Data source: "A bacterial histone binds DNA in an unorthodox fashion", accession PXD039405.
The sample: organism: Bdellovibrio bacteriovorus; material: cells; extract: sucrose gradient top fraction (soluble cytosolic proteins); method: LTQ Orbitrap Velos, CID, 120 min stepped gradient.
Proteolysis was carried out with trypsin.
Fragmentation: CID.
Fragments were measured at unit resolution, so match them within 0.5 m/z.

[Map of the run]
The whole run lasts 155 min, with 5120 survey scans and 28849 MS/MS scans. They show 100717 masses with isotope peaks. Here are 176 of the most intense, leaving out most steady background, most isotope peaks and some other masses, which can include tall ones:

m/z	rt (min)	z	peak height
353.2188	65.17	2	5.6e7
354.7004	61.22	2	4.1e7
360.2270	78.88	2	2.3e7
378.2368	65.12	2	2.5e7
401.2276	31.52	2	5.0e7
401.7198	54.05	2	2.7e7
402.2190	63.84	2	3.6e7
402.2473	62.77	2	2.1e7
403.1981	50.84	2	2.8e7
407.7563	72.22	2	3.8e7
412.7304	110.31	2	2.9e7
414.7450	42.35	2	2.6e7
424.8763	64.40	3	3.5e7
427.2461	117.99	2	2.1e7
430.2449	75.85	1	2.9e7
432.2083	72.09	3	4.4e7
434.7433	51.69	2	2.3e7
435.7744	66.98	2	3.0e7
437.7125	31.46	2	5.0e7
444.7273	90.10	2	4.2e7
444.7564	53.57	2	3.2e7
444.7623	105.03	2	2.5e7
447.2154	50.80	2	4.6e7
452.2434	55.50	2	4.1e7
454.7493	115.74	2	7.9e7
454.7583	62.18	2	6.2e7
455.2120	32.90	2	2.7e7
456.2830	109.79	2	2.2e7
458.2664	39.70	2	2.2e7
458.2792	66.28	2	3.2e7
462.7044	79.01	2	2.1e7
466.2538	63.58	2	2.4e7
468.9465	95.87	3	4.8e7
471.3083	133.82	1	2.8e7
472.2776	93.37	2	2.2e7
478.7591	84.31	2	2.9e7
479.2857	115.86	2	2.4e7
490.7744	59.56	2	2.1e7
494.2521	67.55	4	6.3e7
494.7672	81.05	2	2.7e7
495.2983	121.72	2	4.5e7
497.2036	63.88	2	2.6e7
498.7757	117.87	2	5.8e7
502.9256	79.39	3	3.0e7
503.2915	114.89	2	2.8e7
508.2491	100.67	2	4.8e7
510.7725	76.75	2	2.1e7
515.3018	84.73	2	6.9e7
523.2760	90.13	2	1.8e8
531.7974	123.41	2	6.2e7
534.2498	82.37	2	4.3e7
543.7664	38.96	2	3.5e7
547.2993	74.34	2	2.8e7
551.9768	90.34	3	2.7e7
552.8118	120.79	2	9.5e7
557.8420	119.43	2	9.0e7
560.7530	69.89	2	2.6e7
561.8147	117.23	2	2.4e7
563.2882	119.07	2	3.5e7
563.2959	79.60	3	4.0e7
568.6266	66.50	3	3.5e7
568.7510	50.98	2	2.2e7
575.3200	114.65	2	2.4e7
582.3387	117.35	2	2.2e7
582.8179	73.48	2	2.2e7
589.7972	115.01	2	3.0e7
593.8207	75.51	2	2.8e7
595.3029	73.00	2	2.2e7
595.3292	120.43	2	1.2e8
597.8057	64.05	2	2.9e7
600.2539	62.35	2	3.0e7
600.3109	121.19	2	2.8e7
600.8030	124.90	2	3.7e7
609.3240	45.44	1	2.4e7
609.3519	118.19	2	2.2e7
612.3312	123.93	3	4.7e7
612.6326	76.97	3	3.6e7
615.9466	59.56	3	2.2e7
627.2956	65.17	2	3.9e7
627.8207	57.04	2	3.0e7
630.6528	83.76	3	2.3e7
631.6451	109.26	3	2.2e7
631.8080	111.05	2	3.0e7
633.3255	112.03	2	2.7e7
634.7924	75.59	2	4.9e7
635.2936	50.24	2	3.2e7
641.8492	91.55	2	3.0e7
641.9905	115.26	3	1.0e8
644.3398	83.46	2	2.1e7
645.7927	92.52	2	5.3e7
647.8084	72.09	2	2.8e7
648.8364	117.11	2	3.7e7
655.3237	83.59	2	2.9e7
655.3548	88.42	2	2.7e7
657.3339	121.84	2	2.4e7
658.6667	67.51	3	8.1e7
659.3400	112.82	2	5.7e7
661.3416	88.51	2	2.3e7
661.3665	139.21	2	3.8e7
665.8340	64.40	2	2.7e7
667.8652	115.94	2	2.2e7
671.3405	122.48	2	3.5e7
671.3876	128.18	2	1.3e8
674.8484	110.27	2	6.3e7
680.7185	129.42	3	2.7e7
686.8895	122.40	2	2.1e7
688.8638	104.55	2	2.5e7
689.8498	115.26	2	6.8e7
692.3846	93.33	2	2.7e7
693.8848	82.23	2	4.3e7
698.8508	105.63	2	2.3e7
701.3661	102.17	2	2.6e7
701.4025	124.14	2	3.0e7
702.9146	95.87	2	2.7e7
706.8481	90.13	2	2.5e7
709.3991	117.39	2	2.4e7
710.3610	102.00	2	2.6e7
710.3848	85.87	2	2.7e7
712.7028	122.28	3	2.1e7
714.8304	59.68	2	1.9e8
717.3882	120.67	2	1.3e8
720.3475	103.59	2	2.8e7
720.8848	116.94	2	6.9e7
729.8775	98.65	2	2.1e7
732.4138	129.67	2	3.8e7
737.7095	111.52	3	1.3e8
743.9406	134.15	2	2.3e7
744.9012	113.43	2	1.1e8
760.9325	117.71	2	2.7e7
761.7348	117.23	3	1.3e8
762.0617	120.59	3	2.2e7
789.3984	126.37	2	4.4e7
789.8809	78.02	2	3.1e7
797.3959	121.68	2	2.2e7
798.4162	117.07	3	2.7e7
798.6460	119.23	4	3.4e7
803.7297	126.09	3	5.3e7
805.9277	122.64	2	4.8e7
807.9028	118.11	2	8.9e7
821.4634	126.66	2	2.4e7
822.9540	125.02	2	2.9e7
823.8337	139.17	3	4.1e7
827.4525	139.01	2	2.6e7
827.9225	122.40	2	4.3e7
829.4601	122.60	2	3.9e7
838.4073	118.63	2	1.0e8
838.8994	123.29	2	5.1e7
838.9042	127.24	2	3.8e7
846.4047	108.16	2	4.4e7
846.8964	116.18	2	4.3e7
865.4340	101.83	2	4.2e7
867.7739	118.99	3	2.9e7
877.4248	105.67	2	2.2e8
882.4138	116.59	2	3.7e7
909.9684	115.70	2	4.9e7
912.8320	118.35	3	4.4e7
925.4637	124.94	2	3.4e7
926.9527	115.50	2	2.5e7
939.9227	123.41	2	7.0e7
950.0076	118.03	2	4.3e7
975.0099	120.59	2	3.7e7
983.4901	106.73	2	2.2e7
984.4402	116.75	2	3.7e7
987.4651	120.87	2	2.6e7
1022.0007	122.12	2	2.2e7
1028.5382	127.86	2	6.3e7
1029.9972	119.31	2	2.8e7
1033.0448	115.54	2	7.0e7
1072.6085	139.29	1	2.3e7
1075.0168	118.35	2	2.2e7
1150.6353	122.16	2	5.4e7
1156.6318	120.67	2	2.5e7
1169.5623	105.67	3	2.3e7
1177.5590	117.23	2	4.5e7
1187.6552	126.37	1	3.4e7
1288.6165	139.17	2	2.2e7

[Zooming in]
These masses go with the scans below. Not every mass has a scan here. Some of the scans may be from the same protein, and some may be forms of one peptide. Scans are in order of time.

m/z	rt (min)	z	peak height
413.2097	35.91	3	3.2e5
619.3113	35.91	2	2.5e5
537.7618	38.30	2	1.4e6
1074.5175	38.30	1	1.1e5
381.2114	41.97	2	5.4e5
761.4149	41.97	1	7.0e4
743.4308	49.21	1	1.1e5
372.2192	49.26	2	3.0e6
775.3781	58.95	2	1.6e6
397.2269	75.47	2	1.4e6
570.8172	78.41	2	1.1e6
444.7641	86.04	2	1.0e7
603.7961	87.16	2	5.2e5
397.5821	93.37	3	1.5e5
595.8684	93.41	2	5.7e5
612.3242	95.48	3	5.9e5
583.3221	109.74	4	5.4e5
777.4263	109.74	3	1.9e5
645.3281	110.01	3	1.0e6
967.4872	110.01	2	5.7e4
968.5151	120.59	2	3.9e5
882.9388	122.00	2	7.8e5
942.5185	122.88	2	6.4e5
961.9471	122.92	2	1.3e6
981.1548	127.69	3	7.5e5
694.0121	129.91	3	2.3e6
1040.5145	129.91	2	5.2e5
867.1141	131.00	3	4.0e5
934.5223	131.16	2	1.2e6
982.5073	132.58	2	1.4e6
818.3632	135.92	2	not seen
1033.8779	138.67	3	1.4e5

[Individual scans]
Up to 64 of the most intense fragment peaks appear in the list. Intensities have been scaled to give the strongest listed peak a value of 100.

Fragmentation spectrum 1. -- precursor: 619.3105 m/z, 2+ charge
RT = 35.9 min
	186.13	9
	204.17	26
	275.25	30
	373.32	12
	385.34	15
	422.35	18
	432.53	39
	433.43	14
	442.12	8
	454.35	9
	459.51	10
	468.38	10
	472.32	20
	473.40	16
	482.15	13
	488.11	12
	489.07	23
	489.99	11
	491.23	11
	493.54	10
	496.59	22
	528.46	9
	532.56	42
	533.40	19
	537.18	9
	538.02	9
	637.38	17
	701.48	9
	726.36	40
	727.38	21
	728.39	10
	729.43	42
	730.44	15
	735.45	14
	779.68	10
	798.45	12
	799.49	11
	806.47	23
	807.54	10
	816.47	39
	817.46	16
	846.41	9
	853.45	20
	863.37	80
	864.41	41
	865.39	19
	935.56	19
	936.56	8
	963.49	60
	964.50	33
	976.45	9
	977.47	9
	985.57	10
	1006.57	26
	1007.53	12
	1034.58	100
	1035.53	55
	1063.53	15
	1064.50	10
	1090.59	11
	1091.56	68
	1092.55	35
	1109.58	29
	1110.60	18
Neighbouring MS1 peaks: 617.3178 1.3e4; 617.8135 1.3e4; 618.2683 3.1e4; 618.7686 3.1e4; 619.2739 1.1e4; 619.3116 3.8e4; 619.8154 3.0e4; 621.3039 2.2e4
Matched peaks: 186.13 [y2-H2O]; 204.17 [y2]; 275.25 [y3]; 385.34 [b3]; 422.35 [y4]; 454.35 [b4-H2O]; 472.32 [b4]; 637.38 [y6]; 729.43 [b6]; 730.44 [b6 M+1]; 798.45 [b7-H2O]; 816.47 [b7]; 817.46 [b7 M+1]; 853.45 [y8]; 935.56 [a8]; 963.49 [b8]; 964.50 [b8 M+1]; 1006.57 [a9]; 1034.58 [b9]; 1035.53 [b9 M+1]; 1091.56 [b10]; 1092.55 [b10 M+1]
Proposed sequence: IDRSEQSFAGK
Match probability: 0.99
Source protein: Arginine N-succinyltransferase (astA, Q6MRF7)

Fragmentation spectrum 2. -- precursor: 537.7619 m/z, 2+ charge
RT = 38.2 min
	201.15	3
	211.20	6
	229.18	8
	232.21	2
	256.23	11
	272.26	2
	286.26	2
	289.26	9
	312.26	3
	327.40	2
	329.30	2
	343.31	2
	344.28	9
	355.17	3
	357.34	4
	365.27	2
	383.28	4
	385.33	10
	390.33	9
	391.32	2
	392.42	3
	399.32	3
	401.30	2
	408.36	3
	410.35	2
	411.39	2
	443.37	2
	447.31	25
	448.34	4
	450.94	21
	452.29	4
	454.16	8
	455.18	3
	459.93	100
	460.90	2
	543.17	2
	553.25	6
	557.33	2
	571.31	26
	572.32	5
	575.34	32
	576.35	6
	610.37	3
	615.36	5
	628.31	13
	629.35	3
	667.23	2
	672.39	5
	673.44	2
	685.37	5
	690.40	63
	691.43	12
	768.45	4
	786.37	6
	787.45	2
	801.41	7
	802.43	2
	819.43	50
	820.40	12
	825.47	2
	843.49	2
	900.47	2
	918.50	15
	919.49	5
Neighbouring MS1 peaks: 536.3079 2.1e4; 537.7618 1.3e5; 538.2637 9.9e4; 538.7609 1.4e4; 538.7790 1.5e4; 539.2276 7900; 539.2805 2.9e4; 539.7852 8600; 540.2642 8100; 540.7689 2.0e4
Matched peaks: 232.21 [y2]; 256.23 [b3]; 289.26 [y3]; 357.34 [a4]; 385.33 [b4]; 390.33 [y4]; 391.32 [y4 M+1]; 410.35 [y9²⁺]; 447.31 [y5]; 448.34 [y5 M+1]; 450.94 [y10-H2O²⁺]; 459.93 [y10²⁺]; 553.25 [b6-H2O]; 557.33 [y7-H2O]; 571.31 [b6]; 572.32 [b6 M+1]; 575.34 [y7]; 576.35 [y7 M+1]; 610.37 [b7-H2O]; 628.31 [b7]; 629.35 [b7 M+1]; 672.39 [y8-H2O]; 685.37 [b8]; 690.40 [y8]; 691.43 [y8 M+1]; 768.45 [b9-H2O]; 786.37 [b9]; 787.45 [b9 M+1]; 801.41 [y9-H2O]; 819.43 [y9]; 820.40 [y9 M+1]; 825.47 [b10-H2O]; 843.49 [b10]; 918.50 [y10]; 919.49 [y10 M+1]
Proposed sequence: GVVEDAGGTGGR
Match probability: 0.99
Source protein: Penicillin-binding protein 1A (mrcA, Q6MRC8)

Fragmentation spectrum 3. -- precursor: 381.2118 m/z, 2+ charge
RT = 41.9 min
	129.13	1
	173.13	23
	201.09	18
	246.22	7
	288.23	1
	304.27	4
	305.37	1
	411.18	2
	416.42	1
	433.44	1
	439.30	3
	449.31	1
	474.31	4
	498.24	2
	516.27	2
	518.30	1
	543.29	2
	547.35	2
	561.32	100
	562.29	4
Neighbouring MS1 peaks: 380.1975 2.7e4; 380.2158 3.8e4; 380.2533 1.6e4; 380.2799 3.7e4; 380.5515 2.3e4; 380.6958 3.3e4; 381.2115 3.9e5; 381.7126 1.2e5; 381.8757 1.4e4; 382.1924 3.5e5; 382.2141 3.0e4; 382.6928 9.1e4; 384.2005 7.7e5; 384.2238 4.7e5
Matched peaks: 173.13 [a2]; 201.09 [b2]; 246.22 [y2]; 474.31 [y4]; 516.27 [b5]; 561.32 [y5]; 562.29 [y5 M+1]
Proposed sequence: TVSLDAR
Match probability: 0.95
Source protein: Penicillin-binding protein 1A (mrcA, Q6MRC8)

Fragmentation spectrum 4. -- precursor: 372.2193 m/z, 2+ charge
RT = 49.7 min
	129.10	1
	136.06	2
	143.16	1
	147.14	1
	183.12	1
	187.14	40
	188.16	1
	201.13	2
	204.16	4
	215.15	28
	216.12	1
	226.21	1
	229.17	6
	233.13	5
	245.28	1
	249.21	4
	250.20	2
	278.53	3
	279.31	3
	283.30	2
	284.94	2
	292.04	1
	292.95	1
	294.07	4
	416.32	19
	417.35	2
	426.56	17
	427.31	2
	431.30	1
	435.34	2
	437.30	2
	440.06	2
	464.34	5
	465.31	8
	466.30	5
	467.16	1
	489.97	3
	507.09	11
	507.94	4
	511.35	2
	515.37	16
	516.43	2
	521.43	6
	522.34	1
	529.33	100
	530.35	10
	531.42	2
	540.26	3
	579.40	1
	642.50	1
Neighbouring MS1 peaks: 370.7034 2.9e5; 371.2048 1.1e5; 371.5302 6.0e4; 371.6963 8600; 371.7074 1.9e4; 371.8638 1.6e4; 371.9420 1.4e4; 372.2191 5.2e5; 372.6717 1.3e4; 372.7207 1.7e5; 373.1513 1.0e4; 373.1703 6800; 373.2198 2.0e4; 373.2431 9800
Matched peaks: 187.14 [a2]; 204.16 [y2]; 215.15 [b2]; 416.32 [y4]; 417.35 [y4 M+1]; 511.35 [y5-H2O]; 529.33 [y5]; 530.35 [y5 M+1]; 540.26 [b5]
Proposed sequence: TILPDGK
Match probability: 0.95
Source protein: Penicillin-binding protein 1A (mrcA, Q6MRC8)

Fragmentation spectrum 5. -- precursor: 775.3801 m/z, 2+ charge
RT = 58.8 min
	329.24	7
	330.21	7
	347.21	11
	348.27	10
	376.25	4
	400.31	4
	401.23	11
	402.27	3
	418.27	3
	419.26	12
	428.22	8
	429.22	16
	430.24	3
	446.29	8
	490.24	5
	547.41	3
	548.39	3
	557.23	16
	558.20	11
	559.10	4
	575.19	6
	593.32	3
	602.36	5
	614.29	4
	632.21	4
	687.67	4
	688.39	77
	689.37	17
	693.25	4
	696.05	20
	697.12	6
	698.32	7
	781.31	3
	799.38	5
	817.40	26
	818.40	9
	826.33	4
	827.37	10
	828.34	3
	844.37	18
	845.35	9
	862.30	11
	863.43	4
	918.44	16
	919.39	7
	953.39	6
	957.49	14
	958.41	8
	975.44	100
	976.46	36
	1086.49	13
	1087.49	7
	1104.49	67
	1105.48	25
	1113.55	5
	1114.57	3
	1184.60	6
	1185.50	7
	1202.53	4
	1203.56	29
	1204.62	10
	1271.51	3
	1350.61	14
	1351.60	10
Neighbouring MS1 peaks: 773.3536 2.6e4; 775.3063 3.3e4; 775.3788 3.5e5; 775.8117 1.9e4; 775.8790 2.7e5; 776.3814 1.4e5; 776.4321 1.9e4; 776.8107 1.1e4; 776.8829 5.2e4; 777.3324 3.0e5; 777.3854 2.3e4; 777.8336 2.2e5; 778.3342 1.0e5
Matched peaks: 329.24 [b3-H2O]; 347.21 [b3]; 401.23 [y4-H2O]; 418.27 [a4]; 419.26 [y4]; 428.22 [b4-H2O]; 429.22 [b4-NH3]; 430.24 [b4-NH3 M+1]; 446.29 [b4]; 490.24 [y5]; 547.41 [a5]; 557.23 [b5-H2O]; 575.19 [b5]; 602.36 [y12²⁺]; 614.29 [b6-H2O]; 632.21 [b6]; 688.39 [y7]; 689.37 [y7 M+1]; 799.38 [y8-H2O]; 817.40 [y8]; 818.40 [y8 M+1]; 844.37 [b8-H2O]; 862.30 [b8]; 863.43 [b8 M+1]; 918.44 [y9]; 919.39 [y9 M+1]; 957.49 [y10-H2O]; 975.44 [y10]; 976.46 [y10 M+1]; 1086.49 [y11-H2O]; 1104.49 [y11]; 1105.48 [y11 M+1]; 1113.55 [b11-H2O]; 1184.60 [b12-H2O]; 1202.53 [b12]; 1203.56 [y12]; 1204.62 [y12 M+1]; 1271.51 [b13-H2O]; 1350.61 [y13]; 1351.60 [y13 M+1]
Proposed sequence: QAFVEGTEPTAASNK
Match probability: 0.99
Source protein: Penicillin-binding protein 1A (mrcA, Q6MRC8)

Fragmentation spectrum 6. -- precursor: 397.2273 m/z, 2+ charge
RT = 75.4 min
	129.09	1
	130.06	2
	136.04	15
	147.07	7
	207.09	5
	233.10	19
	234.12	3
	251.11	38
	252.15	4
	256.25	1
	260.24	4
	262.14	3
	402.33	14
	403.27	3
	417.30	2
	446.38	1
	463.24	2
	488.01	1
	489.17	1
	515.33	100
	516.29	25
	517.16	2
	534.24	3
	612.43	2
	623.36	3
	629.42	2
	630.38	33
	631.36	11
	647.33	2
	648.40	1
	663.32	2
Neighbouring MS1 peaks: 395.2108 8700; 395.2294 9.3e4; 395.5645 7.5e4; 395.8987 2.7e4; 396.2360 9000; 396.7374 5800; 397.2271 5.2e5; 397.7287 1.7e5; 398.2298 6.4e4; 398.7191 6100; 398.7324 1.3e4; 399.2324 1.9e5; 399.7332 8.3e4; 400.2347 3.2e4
Matched peaks: 130.06 [y1-NH3]; 147.07 [y1]; 251.11 [a2]; 260.24 [y2]; 402.33 [y4]; 403.27 [y4 M+1]; 463.24 [b4]; 515.33 [y5]; 534.24 [b5]; 629.42 [b6-H2O]; 630.38 [y6]; 631.36 [y6 M+1]; 647.33 [b6]; 648.40 [b6 M+1]
Proposed sequence: YDLAAIK
Match probability: 0.99
Source protein: Penicillin-binding protein 1A (mrcA, Q6MRC8)

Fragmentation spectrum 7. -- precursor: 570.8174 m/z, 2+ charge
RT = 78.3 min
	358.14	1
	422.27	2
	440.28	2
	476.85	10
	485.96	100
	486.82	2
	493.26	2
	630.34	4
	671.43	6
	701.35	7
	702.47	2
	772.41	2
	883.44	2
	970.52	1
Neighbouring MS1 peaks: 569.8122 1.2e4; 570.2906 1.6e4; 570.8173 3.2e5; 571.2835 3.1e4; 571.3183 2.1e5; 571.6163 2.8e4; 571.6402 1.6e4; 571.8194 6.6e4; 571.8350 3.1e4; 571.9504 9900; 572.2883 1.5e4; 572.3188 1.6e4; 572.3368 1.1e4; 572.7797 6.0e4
Matched peaks: 422.27 [b5-H2O]; 440.28 [b5]; 476.85 [y10-H2O²⁺]; 485.96 [y10²⁺]; 493.26 [b6-H2O]; 630.34 [y6]; 701.35 [y7]; 702.47 [y7 M+1]; 772.41 [y8]
Proposed sequence: GLPTAAAPDLSK
Match probability: 0.90
Source protein: Penicillin-binding protein 1A (mrcA, Q6MRC8)

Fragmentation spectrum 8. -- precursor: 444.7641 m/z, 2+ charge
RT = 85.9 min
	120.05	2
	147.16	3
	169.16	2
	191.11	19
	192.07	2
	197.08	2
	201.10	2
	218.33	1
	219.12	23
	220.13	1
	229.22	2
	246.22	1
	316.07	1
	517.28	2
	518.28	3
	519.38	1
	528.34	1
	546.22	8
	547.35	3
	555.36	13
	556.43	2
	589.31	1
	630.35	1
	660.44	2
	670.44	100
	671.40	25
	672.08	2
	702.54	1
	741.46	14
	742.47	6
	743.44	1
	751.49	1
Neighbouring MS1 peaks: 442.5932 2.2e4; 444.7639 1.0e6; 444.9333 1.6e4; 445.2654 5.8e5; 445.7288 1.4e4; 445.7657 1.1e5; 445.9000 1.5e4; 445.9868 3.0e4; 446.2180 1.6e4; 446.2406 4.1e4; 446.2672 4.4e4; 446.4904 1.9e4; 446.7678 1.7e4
Matched peaks: 147.16 [y1]; 191.11 [a2]; 219.12 [b2]; 246.22 [y2]; 518.28 [a5]; 546.22 [b5]; 547.35 [b5 M+1]; 555.36 [y5]; 556.43 [y5 M+1]; 670.44 [y6]; 671.40 [y6 M+1]; 741.46 [y7]
Proposed sequence: FADIVPVK
Match probability: 0.99
Source protein: Penicillin-binding protein 1A (mrcA, Q6MRC8)

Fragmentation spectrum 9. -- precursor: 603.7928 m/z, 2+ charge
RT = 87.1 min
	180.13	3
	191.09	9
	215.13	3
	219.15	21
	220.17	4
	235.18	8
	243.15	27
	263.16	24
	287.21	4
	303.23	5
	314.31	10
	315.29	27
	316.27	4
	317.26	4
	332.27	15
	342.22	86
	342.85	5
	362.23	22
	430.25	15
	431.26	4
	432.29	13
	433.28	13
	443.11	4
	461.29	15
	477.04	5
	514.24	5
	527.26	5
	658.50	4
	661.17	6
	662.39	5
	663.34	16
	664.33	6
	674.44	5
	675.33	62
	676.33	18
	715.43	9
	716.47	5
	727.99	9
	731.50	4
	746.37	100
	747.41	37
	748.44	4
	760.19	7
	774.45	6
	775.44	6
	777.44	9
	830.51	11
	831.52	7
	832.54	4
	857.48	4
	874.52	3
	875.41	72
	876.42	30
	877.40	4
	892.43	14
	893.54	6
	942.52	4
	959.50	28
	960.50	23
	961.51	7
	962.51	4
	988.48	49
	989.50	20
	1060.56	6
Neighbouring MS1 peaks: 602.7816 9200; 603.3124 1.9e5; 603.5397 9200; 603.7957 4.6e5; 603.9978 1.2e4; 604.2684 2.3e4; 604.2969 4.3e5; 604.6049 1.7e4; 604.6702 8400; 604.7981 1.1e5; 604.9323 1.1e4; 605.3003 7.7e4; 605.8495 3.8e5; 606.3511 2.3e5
Matched peaks: 191.09 [a2]; 219.15 [b2]; 314.31 [b3-H2O]; 315.29 [y3]; 332.27 [b3]; 430.25 [y4]; 431.26 [y4 M+1]; 461.29 [b4]; 514.24 [b5-H2O]; 527.26 [y5-NH3]; 663.34 [b6]; 664.33 [b6 M+1]; 675.33 [y6]; 676.33 [y6 M+1]; 746.37 [y7]; 747.41 [y7 M+1]; 777.44 [b7]; 857.48 [y8-H2O]; 874.52 [b8-H2O]; 875.41 [y8]; 876.42 [y8 M+1]; 892.43 [b8]; 893.54 [b8 M+1]; 988.48 [y9]; 989.50 [b9]; 1060.56 [b10]
Proposed sequence: AFLEAMNDPAK
Match probability: 0.99
Source protein: Penicillin-binding protein 1A (mrcA, Q6MRC8)

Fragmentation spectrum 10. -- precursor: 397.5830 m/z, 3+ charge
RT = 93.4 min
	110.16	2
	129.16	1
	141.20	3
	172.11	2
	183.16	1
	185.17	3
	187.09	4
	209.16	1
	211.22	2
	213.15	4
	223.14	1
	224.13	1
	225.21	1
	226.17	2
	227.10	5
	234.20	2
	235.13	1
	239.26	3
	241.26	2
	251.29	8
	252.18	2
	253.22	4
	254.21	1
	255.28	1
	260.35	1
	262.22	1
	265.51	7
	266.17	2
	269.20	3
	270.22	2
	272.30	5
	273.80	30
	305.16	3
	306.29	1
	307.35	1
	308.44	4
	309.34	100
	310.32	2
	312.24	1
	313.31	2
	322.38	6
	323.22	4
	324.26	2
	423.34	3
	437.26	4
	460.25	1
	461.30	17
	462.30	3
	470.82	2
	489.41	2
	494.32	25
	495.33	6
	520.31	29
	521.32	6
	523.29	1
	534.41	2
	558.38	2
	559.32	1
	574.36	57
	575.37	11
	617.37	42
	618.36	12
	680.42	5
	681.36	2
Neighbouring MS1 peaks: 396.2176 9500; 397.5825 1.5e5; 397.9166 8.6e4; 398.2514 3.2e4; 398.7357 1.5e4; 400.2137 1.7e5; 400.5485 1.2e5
Matched peaks: 110.16 [imm. H]; 251.29 [b2]; 309.34 [y5²⁺]; 423.34 [y3]; 461.30 [b4]; 462.30 [b4 M+1]; 520.31 [y4]; 521.32 [y4 M+1]; 574.36 [b5]; 575.37 [b5 M+1]; 617.37 [y5]; 618.36 [y5 M+1]
Proposed sequence: LHPLLPPYIK
Match probability: 0.99
Source protein: Penicillin-binding protein 1A (mrcA, Q6MRC8)

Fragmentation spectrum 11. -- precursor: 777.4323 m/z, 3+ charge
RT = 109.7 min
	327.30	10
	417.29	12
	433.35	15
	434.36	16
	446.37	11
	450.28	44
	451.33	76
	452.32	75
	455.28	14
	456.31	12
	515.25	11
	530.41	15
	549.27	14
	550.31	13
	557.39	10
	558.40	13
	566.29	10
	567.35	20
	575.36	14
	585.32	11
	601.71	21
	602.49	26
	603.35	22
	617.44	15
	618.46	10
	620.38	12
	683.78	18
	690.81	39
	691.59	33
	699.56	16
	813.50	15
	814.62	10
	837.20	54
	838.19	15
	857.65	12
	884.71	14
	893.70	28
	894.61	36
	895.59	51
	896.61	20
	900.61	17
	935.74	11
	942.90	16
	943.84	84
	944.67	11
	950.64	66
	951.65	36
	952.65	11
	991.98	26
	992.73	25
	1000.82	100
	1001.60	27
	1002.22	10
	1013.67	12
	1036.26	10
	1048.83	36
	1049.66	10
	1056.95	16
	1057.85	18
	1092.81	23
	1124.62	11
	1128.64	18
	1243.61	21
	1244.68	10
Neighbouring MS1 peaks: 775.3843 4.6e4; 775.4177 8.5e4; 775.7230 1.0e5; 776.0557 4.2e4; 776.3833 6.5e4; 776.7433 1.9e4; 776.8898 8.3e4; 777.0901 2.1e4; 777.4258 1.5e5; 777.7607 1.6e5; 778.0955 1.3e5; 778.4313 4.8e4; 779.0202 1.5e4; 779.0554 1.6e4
Matched peaks: 446.37 [y4]; 601.71 [b10²⁺]; 617.44 [b5]; 690.81 [y12²⁺]; 813.50 [b7]; 837.20 [b14²⁺]; 857.65 [y15²⁺]; 884.71 [b15-H2O²⁺]; 893.70 [b15²⁺]; 900.61 [y8]; 935.74 [y16²⁺]; 942.90 [b16²⁺]; 950.64 [b8]; 951.65 [b8 M+1]; 1000.82 [b17²⁺]; 1013.67 [y9]; 1048.83 [y18²⁺]; 1056.95 [b18²⁺]; 1092.81 [b19²⁺]; 1128.64 [y10]; 1243.61 [y11]; 1244.68 [y11 M+1]
Proposed sequence: SFIIRPVHHDDLNQLVDLAK
Match probability: 0.90
Source protein: Arginine N-succinyltransferase (astA, Q6MRF7)

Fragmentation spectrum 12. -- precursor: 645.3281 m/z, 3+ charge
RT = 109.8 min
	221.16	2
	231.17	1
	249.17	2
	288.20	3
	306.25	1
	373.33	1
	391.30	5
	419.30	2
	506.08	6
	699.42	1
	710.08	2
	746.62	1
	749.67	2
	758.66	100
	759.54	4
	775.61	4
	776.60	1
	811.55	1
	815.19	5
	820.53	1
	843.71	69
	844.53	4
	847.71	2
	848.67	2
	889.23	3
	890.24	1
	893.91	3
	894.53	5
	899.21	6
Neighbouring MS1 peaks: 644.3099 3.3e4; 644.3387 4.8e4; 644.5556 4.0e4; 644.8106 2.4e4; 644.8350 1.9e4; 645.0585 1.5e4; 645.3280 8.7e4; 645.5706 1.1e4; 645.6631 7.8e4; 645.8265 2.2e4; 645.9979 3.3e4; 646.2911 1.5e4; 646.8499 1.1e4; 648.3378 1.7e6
Matched peaks: 249.17 [b2]; 288.20 [b3-H2O]; 391.30 [a4]; 419.30 [b4]; 506.08 [y13³⁺]; 758.66 [y13²⁺]; 815.19 [y14²⁺]; 843.71 [y15²⁺]; 893.91 [y16²⁺]
Proposed sequence: FTGLPYQEADLLSQSHK
Match probability: 0.90
Source protein: Arginine N-succinyltransferase (astA, Q6MRF7)

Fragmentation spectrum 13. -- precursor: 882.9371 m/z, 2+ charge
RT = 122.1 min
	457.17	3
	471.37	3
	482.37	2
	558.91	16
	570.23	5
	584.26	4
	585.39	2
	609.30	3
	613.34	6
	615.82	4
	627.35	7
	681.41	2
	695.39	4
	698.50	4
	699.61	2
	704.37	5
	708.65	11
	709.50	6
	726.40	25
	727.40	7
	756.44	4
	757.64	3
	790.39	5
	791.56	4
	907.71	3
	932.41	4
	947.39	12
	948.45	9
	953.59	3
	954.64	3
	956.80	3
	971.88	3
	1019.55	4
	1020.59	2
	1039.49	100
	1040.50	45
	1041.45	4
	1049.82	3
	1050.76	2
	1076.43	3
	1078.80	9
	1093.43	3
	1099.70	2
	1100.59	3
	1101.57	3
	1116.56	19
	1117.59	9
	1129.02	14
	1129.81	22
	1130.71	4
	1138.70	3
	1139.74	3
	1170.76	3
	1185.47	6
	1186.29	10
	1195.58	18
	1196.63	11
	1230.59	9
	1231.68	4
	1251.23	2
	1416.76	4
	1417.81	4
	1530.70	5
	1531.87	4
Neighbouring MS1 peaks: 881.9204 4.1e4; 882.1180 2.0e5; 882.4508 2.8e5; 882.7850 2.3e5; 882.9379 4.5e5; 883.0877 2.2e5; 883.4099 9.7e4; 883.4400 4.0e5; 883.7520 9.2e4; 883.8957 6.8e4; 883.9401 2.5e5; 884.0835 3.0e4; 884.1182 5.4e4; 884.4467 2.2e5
Matched peaks: 471.37 [b4]; 570.23 [b5]; 609.30 [b6-H2O]; 627.35 [b6]; 726.40 [b7]; 727.40 [b7 M+1]; 756.44 [y6]; 1039.49 [y8]; 1040.50 [y8 M+1]; 1195.58 [y10]; 1196.63 [y10 M+1]
Proposed sequence: IIEDVGVPWSMEYAR
Match probability: 0.90
Source protein: Penicillin-binding protein 1A (mrcA, Q6MRC8)

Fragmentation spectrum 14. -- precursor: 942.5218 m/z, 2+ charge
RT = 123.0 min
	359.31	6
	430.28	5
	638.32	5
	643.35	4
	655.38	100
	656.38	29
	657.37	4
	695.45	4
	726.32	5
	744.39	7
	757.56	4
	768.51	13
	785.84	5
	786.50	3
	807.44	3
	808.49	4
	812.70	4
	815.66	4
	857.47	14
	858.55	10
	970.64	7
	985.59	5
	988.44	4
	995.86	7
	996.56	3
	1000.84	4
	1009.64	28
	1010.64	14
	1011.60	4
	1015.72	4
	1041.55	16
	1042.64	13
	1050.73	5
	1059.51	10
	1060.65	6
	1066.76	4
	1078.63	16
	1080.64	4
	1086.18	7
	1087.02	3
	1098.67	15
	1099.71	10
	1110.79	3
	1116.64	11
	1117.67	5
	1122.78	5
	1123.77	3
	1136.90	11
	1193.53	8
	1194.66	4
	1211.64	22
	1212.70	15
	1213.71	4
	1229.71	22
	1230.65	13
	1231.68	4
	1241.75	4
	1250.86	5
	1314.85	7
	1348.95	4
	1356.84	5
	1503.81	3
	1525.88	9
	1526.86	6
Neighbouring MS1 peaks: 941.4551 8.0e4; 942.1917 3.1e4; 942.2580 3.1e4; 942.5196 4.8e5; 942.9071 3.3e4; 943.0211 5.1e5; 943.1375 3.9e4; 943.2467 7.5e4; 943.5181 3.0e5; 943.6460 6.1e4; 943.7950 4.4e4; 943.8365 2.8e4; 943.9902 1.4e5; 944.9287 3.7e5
Matched peaks: 359.31 [y3]; 430.28 [y4]; 638.32 [y6-NH3]; 655.38 [y6]; 656.38 [y6 M+1]; 744.39 [b7-H2O]; 768.51 [y7]; 807.44 [y8-H2O]; 808.49 [y8-NH3]; 857.47 [b8-H2O]; 858.55 [b8-H2O M+1]; 970.64 [b9-H2O]; 988.44 [b9]; 1009.64 [y10]; 1010.64 [y10 M+1]; 1041.55 [b10-H2O]; 1042.64 [b10-H2O M+1]; 1059.51 [b10]; 1060.65 [b10 M+1]; 1098.67 [b11-H2O]; 1099.71 [b11-H2O M+1]; 1116.64 [b11]; 1117.67 [b11 M+1]; 1122.78 [y11]; 1123.77 [y11 M+1]; 1193.53 [y12]; 1194.66 [y12 M+1]; 1211.64 [b12-H2O]; 1212.70 [b12-H2O M+1]; 1229.71 [b12]; 1230.65 [b12 M+1]; 1525.88 [b15]; 1526.86 [b15 M+1]
Proposed sequence: LTLSEM[Oxidation]AILAGLPQAPSR
Match probability: 0.99
Source protein: Penicillin-binding protein 1A (mrcA, Q6MRC8)

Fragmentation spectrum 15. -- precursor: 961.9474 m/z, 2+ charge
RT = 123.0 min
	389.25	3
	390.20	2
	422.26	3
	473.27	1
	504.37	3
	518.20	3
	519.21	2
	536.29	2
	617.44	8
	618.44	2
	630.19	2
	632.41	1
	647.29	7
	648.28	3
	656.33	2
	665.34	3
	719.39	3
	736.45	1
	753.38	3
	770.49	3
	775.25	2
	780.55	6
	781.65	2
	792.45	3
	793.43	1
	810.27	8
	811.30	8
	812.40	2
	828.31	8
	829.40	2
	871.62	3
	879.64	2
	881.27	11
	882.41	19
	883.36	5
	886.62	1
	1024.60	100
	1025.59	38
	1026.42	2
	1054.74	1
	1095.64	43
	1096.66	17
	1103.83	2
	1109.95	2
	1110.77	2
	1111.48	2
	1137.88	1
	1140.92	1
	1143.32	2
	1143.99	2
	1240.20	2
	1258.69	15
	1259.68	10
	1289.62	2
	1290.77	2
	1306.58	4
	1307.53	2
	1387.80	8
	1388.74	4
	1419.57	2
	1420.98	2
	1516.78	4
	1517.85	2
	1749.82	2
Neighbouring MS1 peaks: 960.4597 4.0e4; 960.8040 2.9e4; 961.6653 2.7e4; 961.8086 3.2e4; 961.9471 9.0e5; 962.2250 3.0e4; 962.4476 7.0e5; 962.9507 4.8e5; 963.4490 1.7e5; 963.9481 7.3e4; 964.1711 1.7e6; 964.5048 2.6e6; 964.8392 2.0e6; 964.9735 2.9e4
Matched peaks: 389.25 [b3-H2O]; 504.37 [y4]; 518.20 [b4-H2O]; 536.29 [b4]; 617.44 [y5]; 618.44 [y5 M+1]; 647.29 [b5-H2O]; 665.34 [b5]; 780.55 [y6]; 781.65 [y6 M+1]; 810.27 [b6-H2O]; 811.30 [b6-NH3]; 812.40 [b6-NH3 M+1]; 828.31 [b6]; 829.40 [b6 M+1]; 881.27 [b7-H2O]; 882.41 [b7-NH3]; 883.36 [b7-NH3 M+1]; 1024.60 [y8]; 1025.59 [y8 M+1]; 1095.64 [y9]; 1096.66 [y9 M+1]; 1258.69 [y10]; 1259.68 [y10 M+1]; 1289.62 [b10-NH3]; 1290.77 [b10-NH3 M+1]; 1306.58 [b10]; 1307.53 [b10 M+1]; 1387.80 [y11]; 1388.74 [y11 M+1]; 1419.57 [b11]; 1516.78 [y12]; 1517.85 [y12 M+1]
Proposed sequence: ENYEEYAPFYLETVR
Match probability: 0.99
Source protein: Penicillin-binding protein 1A (mrcA, Q6MRC8)

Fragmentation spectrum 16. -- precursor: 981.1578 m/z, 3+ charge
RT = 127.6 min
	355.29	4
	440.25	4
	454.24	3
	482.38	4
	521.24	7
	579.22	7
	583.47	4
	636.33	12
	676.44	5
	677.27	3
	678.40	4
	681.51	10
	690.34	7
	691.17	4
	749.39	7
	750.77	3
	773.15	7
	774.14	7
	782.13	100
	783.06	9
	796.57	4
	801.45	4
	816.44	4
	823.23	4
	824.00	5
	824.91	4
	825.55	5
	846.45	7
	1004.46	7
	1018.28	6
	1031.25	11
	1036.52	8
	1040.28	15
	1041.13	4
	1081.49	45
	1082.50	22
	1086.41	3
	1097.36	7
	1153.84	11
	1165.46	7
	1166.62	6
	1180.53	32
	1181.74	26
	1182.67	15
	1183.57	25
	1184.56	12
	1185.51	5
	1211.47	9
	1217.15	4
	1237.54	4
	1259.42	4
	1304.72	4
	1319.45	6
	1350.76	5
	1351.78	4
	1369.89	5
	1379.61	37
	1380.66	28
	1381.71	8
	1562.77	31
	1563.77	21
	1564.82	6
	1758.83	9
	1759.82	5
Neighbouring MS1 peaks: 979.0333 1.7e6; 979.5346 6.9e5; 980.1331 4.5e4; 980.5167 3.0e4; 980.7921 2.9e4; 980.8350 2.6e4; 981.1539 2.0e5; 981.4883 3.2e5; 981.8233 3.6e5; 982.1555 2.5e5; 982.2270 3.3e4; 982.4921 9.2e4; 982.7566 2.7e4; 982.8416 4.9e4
Matched peaks: 521.24 [y5]; 579.22 [b6]; 636.33 [y6]; 676.44 [b7]; 681.51 [b13-H2O²⁺]; 690.34 [b13²⁺]; 749.39 [y7]; 782.13 [y15²⁺]; 796.57 [b15²⁺]; 846.45 [y8-NH3]; 1031.25 [b20-H2O²⁺]; 1036.52 [b10]; 1040.28 [b20²⁺]; 1081.49 [y10]; 1082.50 [y10 M+1]; 1153.84 [b22²⁺]; 1165.46 [b11-H2O]; 1166.62 [b11-H2O M+1]; 1180.53 [y11]; 1183.57 [b11]; 1184.56 [b11 M+1]; 1211.47 [b23²⁺]; 1350.76 [y13]; 1351.78 [y13 M+1]; 1369.89 [b26²⁺]; 1379.61 [b13]; 1380.66 [b13 M+1]; 1562.77 [y15]; 1563.77 [y15 M+1]; 1758.83 [y17]; 1759.82 [y17 M+1]
Proposed sequence: AAHEGLPQMTFPVPDGIVFANIDSETGK
Match probability: 0.99
Source protein: Penicillin-binding protein 1A (mrcA, Q6MRC8)

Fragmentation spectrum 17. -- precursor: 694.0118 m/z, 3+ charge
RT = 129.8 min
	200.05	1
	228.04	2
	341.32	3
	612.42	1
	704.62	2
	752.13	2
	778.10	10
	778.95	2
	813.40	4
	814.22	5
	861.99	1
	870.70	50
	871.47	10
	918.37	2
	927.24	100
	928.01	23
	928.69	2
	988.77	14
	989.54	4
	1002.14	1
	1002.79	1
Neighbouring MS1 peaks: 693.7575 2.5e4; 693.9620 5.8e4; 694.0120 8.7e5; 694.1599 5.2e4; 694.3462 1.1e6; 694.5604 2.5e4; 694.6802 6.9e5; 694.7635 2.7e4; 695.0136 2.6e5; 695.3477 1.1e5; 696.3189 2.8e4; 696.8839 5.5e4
Matched peaks: 341.32 [b3]; 778.10 [y13²⁺]; 813.40 [y14²⁺]; 870.70 [y15²⁺]; 927.24 [y16²⁺]; 928.69 [b9]
Proposed sequence: NLINAFLAAEDDQFFSHK
Match probability: 0.90
Source protein: Penicillin-binding protein 1A (mrcA, Q6MRC8)

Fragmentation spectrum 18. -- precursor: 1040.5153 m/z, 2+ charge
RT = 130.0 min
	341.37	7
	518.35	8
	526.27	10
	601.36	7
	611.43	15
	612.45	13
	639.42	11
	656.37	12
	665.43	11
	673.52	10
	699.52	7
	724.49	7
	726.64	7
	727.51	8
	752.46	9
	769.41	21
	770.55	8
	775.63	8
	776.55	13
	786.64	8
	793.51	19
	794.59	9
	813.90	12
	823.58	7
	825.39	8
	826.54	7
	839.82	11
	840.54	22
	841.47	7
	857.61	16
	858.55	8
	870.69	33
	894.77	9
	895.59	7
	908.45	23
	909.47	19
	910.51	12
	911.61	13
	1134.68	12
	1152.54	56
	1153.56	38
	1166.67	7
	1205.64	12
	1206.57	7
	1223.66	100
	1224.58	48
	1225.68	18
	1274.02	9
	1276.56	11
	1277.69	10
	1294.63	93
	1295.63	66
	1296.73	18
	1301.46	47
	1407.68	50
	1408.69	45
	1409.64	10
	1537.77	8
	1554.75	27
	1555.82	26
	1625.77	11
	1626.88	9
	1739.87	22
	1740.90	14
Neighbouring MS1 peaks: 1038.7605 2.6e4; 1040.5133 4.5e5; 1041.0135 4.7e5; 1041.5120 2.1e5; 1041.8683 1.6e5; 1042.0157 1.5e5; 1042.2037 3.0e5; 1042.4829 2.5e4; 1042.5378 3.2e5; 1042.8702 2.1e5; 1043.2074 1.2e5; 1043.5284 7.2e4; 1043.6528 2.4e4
Matched peaks: 341.37 [b3]; 518.35 [y4]; 526.27 [b5]; 656.37 [b6-NH3]; 665.43 [y5]; 673.52 [b6]; 769.41 [b7-NH3]; 770.55 [b7-NH3 M+1]; 786.64 [b7]; 793.51 [y6]; 794.59 [y6 M+1]; 840.54 [b8-NH3]; 841.47 [b8-NH3 M+1]; 857.61 [b8]; 858.55 [b8 M+1]; 870.69 [y15²⁺]; 908.45 [y7]; 911.61 [b9-NH3]; 1152.54 [y9]; 1153.56 [y9 M+1]; 1205.64 [y10-H2O]; 1223.66 [y10]; 1224.58 [y10 M+1]; 1276.56 [y11-H2O]; 1277.69 [y11-H2O M+1]; 1294.63 [y11]; 1295.63 [y11 M+1]; 1407.68 [y12]; 1408.69 [y12 M+1]; 1537.77 [y13-NH3]; 1554.75 [y13]; 1555.82 [y13 M+1]; 1625.77 [y14]; 1626.88 [y14 M+1]; 1739.87 [y15]; 1740.90 [y15 M+1]
Proposed sequence: NLINAFLAAEDDQFFSHK
Match probability: 0.99
Source protein: Penicillin-binding protein 1A (mrcA, Q6MRC8)

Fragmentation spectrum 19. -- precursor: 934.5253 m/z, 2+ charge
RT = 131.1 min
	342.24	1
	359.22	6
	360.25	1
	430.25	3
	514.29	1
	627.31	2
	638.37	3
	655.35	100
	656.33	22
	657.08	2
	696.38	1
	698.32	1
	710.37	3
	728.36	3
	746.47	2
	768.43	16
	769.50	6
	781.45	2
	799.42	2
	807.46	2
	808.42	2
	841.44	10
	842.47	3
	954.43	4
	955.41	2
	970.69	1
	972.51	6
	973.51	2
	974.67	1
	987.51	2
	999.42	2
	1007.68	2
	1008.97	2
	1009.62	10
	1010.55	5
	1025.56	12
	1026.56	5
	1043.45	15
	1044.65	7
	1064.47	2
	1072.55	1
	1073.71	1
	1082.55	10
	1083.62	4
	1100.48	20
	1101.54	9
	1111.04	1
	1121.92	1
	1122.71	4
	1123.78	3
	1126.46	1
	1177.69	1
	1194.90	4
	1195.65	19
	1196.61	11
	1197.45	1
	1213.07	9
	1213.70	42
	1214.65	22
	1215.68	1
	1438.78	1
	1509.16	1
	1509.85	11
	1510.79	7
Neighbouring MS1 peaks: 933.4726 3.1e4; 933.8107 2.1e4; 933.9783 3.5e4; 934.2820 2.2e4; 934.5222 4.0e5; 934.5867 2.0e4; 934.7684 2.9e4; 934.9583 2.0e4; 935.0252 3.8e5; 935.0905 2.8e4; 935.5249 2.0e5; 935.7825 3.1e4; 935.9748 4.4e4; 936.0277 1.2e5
Relative to scan 14, the neutral mass is about 15.99 Da lighter. Shared peaks include that scan's y3, y4, y6, y7, y10 and y11. Moved by the same mass: scan 14's b9 to 972.51, b10 to 1043.45, b11 to 1100.48, b12 to 1213.70, b15 to 1509.85.
Matched peaks: 359.22 [y3]; 360.25 [y3 M+1]; 430.25 [y4]; 638.37 [y6-NH3]; 655.35 [y6]; 656.33 [y6 M+1]; 728.36 [b7-H2O]; 768.43 [y7]; 769.50 [y7 M+1]; 807.46 [y8-H2O]; 841.44 [b8-H2O]; 954.43 [b9-H2O]; 955.41 [b9-H2O M+1]; 972.51 [b9]; 973.51 [b9 M+1]; 1009.62 [y10]; 1010.55 [y10 M+1]; 1025.56 [b10-H2O]; 1043.45 [b10]; 1044.65 [b10 M+1]; 1082.55 [b11-H2O]; 1100.48 [b11]; 1101.54 [b11 M+1]; 1122.71 [y11]; 1123.78 [y11 M+1]; 1195.65 [b12-H2O]; 1196.61 [b12-H2O M+1]; 1213.70 [b12]; 1214.65 [b12 M+1]; 1438.78 [b14]; 1509.85 [b15]; 1510.79 [b15 M+1]
Proposed sequence: LTLSEMAILAGLPQAPSR
Match probability: 0.90
Source protein: Penicillin-binding protein 1A (mrcA, Q6MRC8)

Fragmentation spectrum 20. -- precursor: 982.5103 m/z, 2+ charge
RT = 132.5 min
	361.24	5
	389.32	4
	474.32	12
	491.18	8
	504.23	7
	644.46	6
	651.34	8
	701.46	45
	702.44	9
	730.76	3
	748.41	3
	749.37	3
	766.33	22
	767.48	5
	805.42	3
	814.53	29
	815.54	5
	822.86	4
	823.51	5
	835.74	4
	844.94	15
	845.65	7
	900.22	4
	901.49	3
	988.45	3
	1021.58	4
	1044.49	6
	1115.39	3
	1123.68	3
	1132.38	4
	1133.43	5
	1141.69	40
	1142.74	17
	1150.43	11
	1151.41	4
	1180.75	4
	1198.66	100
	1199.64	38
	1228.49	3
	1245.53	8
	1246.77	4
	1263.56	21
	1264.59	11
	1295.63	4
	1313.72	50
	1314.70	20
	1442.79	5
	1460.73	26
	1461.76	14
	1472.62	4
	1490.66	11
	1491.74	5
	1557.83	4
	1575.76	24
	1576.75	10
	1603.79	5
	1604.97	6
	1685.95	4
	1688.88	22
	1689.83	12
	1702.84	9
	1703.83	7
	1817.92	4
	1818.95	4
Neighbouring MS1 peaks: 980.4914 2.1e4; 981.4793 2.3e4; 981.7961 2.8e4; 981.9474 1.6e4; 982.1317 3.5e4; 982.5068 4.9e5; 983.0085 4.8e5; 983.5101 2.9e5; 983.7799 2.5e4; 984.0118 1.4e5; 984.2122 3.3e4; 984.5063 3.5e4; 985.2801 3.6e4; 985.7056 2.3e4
Matched peaks: 389.32 [b3]; 474.32 [y4]; 504.23 [b4]; 644.46 [y6]; 651.34 [b5]; 701.46 [y7]; 702.44 [y7 M+1]; 748.41 [b6-H2O]; 766.33 [b6]; 767.48 [b6 M+1]; 805.42 [b7-H2O]; 814.53 [y8]; 815.54 [y8 M+1]; 823.51 [b7]; 844.94 [y16²⁺]; 1021.58 [b9]; 1044.49 [y10]; 1123.68 [y11-H2O]; 1133.43 [b10-NH3]; 1141.69 [y11]; 1142.74 [y11 M+1]; 1150.43 [b10]; 1151.41 [b10 M+1]; 1180.75 [y12-H2O]; 1198.66 [y12]; 1199.64 [y12 M+1]; 1245.53 [b11-H2O]; 1263.56 [b11]; 1264.59 [b11 M+1]; 1295.63 [y13-H2O]; 1313.72 [y13]; 1314.70 [y13 M+1]; 1442.79 [y14-H2O]; 1460.73 [y14]; 1461.76 [y14 M+1]; 1472.62 [b14-H2O]; 1490.66 [b14]; 1491.74 [b14 M+1]; 1557.83 [y15-H2O]; 1575.76 [y15]; 1576.75 [y15 M+1]; 1603.79 [b15]; 1604.97 [b15 M+1]; 1685.95 [b16-NH3]; 1688.88 [y16]; 1689.83 [y16 M+1]; 1702.84 [b16]; 1703.83 [b16 M+1]; 1817.92 [b17]; 1818.95 [b17 M+1]
Proposed sequence: FQLDFDGPTEIGGLLVDK
Match probability: 0.99
Source protein: Arginine N-succinyltransferase (astA, Q6MRF7)

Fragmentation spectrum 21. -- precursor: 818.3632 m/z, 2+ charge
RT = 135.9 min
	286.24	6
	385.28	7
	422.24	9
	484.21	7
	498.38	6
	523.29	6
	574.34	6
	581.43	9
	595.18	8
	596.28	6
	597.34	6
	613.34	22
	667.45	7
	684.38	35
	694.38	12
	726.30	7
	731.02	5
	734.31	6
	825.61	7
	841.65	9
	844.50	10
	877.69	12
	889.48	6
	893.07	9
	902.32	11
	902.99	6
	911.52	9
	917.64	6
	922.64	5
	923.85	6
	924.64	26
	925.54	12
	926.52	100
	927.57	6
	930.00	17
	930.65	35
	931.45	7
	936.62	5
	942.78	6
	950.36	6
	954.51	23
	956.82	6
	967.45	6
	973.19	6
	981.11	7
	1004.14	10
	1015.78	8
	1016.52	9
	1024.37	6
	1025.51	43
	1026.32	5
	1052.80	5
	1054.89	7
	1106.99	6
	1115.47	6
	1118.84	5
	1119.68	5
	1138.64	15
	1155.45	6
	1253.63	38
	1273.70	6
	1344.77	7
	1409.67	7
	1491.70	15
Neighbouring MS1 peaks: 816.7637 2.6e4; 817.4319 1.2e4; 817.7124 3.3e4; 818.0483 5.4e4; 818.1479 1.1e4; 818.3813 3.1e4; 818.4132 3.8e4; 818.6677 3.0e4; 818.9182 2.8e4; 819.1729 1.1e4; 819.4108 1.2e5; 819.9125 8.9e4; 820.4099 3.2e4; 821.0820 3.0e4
Matched peaks: none
Proposed sequence: unknown

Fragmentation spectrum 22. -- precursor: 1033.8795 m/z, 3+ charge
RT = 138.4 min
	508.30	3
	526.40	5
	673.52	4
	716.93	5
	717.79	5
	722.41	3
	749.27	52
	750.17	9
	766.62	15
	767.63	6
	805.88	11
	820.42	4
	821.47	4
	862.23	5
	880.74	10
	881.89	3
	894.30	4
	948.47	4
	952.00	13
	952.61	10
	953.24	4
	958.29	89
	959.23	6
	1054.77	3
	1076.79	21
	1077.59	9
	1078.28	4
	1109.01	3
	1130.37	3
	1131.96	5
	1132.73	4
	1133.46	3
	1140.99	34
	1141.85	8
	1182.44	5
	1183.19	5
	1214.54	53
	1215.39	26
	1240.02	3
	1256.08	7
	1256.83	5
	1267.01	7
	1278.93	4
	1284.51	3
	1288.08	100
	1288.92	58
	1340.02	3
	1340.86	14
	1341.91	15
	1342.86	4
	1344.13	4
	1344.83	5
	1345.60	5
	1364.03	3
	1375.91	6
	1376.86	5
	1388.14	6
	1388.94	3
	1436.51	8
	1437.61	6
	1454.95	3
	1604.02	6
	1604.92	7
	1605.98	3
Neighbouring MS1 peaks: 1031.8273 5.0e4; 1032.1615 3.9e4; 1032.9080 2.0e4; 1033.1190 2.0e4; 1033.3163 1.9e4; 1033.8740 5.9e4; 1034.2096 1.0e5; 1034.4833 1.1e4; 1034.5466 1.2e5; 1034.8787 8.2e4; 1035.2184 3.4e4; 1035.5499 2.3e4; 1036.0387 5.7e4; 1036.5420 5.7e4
Matched peaks: 508.30 [b5-H2O]; 526.40 [b5]; 673.52 [b6]; 722.41 [y6]; 749.27 [y13²⁺]; 805.88 [y14²⁺]; 820.42 [b7]; 821.47 [y7]; 862.23 [y15²⁺]; 880.74 [b15²⁺]; 948.47 [b8]; 952.00 [y25-H2O³⁺]; 958.29 [y25³⁺]; 1076.79 [y19²⁺]; 1140.99 [y20²⁺]; 1214.54 [y21²⁺]; 1288.08 [y22²⁺]; 1340.86 [y12]; 1341.91 [y12 M+1]; 1344.13 [y23²⁺]; 1436.51 [y25²⁺]
Proposed sequence: LDPSIFFQDADQLIRPSTAYVM[Oxidation]TTLLK
Match probability: 0.99
Source protein: Penicillin-binding protein 1A (mrcA, Q6MRC8)

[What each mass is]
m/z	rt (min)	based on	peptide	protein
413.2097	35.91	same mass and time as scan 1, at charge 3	IDRSEQSFAGK	astA
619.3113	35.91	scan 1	IDRSEQSFAGK	astA
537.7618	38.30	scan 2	GVVEDAGGTGGR	mrcA
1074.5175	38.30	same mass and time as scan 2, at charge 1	GVVEDAGGTGGR	mrcA
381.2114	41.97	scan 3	TVSLDAR	mrcA
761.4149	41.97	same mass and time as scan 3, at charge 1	TVSLDAR	mrcA
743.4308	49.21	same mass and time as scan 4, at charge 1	TILPDGK	mrcA
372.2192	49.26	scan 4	TILPDGK	mrcA
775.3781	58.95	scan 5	QAFVEGTEPTAASNK	mrcA
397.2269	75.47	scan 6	YDLAAIK	mrcA
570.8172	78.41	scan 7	GLPTAAAPDLSK	mrcA
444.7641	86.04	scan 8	FADIVPVK	mrcA
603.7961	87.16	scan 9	AFLEAMNDPAK	mrcA
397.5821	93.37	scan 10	LHPLLPPYIK	mrcA
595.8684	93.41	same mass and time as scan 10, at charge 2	LHPLLPPYIK	mrcA
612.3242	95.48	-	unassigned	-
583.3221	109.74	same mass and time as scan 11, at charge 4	SFIIRPVHHDDLNQLVDLAK	astA
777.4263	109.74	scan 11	SFIIRPVHHDDLNQLVDLAK	astA
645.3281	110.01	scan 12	FTGLPYQEADLLSQSHK	astA
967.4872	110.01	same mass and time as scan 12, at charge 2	FTGLPYQEADLLSQSHK	astA
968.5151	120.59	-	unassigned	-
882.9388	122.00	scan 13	IIEDVGVPWSMEYAR	mrcA
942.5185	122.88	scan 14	LTLSEM[Oxidation]AILAGLPQAPSR	mrcA
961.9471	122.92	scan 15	ENYEEYAPFYLETVR	mrcA
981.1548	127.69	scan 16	AAHEGLPQMTFPVPDGIVFANIDSETGK	mrcA
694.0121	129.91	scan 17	NLINAFLAAEDDQFFSHK	mrcA
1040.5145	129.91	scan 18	NLINAFLAAEDDQFFSHK	mrcA
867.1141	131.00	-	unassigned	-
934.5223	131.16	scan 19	LTLSEMAILAGLPQAPSR	mrcA
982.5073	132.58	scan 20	FQLDFDGPTEIGGLLVDK	astA
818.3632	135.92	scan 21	unassigned	-
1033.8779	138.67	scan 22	LDPSIFFQDADQLIRPSTAYVM[Oxidation]TTLLK	mrcA

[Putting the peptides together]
- Scans 1, 11, 12 and 20: 4 peptides of Arginine N-succinyltransferase (astA, Q6MRF7). These scans cover residues 2-21, 39-49, 112-129 and 185-201 of its 342 residues.
- Scans 2, 3, 4, 5, 6, 7, 8, 9, 10, 13, 14, 15, 16, 17, 18, 19 and 22: 15 peptides of Penicillin-binding protein 1A (mrcA, Q6MRC8). These scans cover residues 82-99, 196-213, 259-273, 354-368, 375-384, 431-437, 469-480, 608-622, 681-687, 705-715, 729-767, 831-858 and 870-884 of its 898 residues.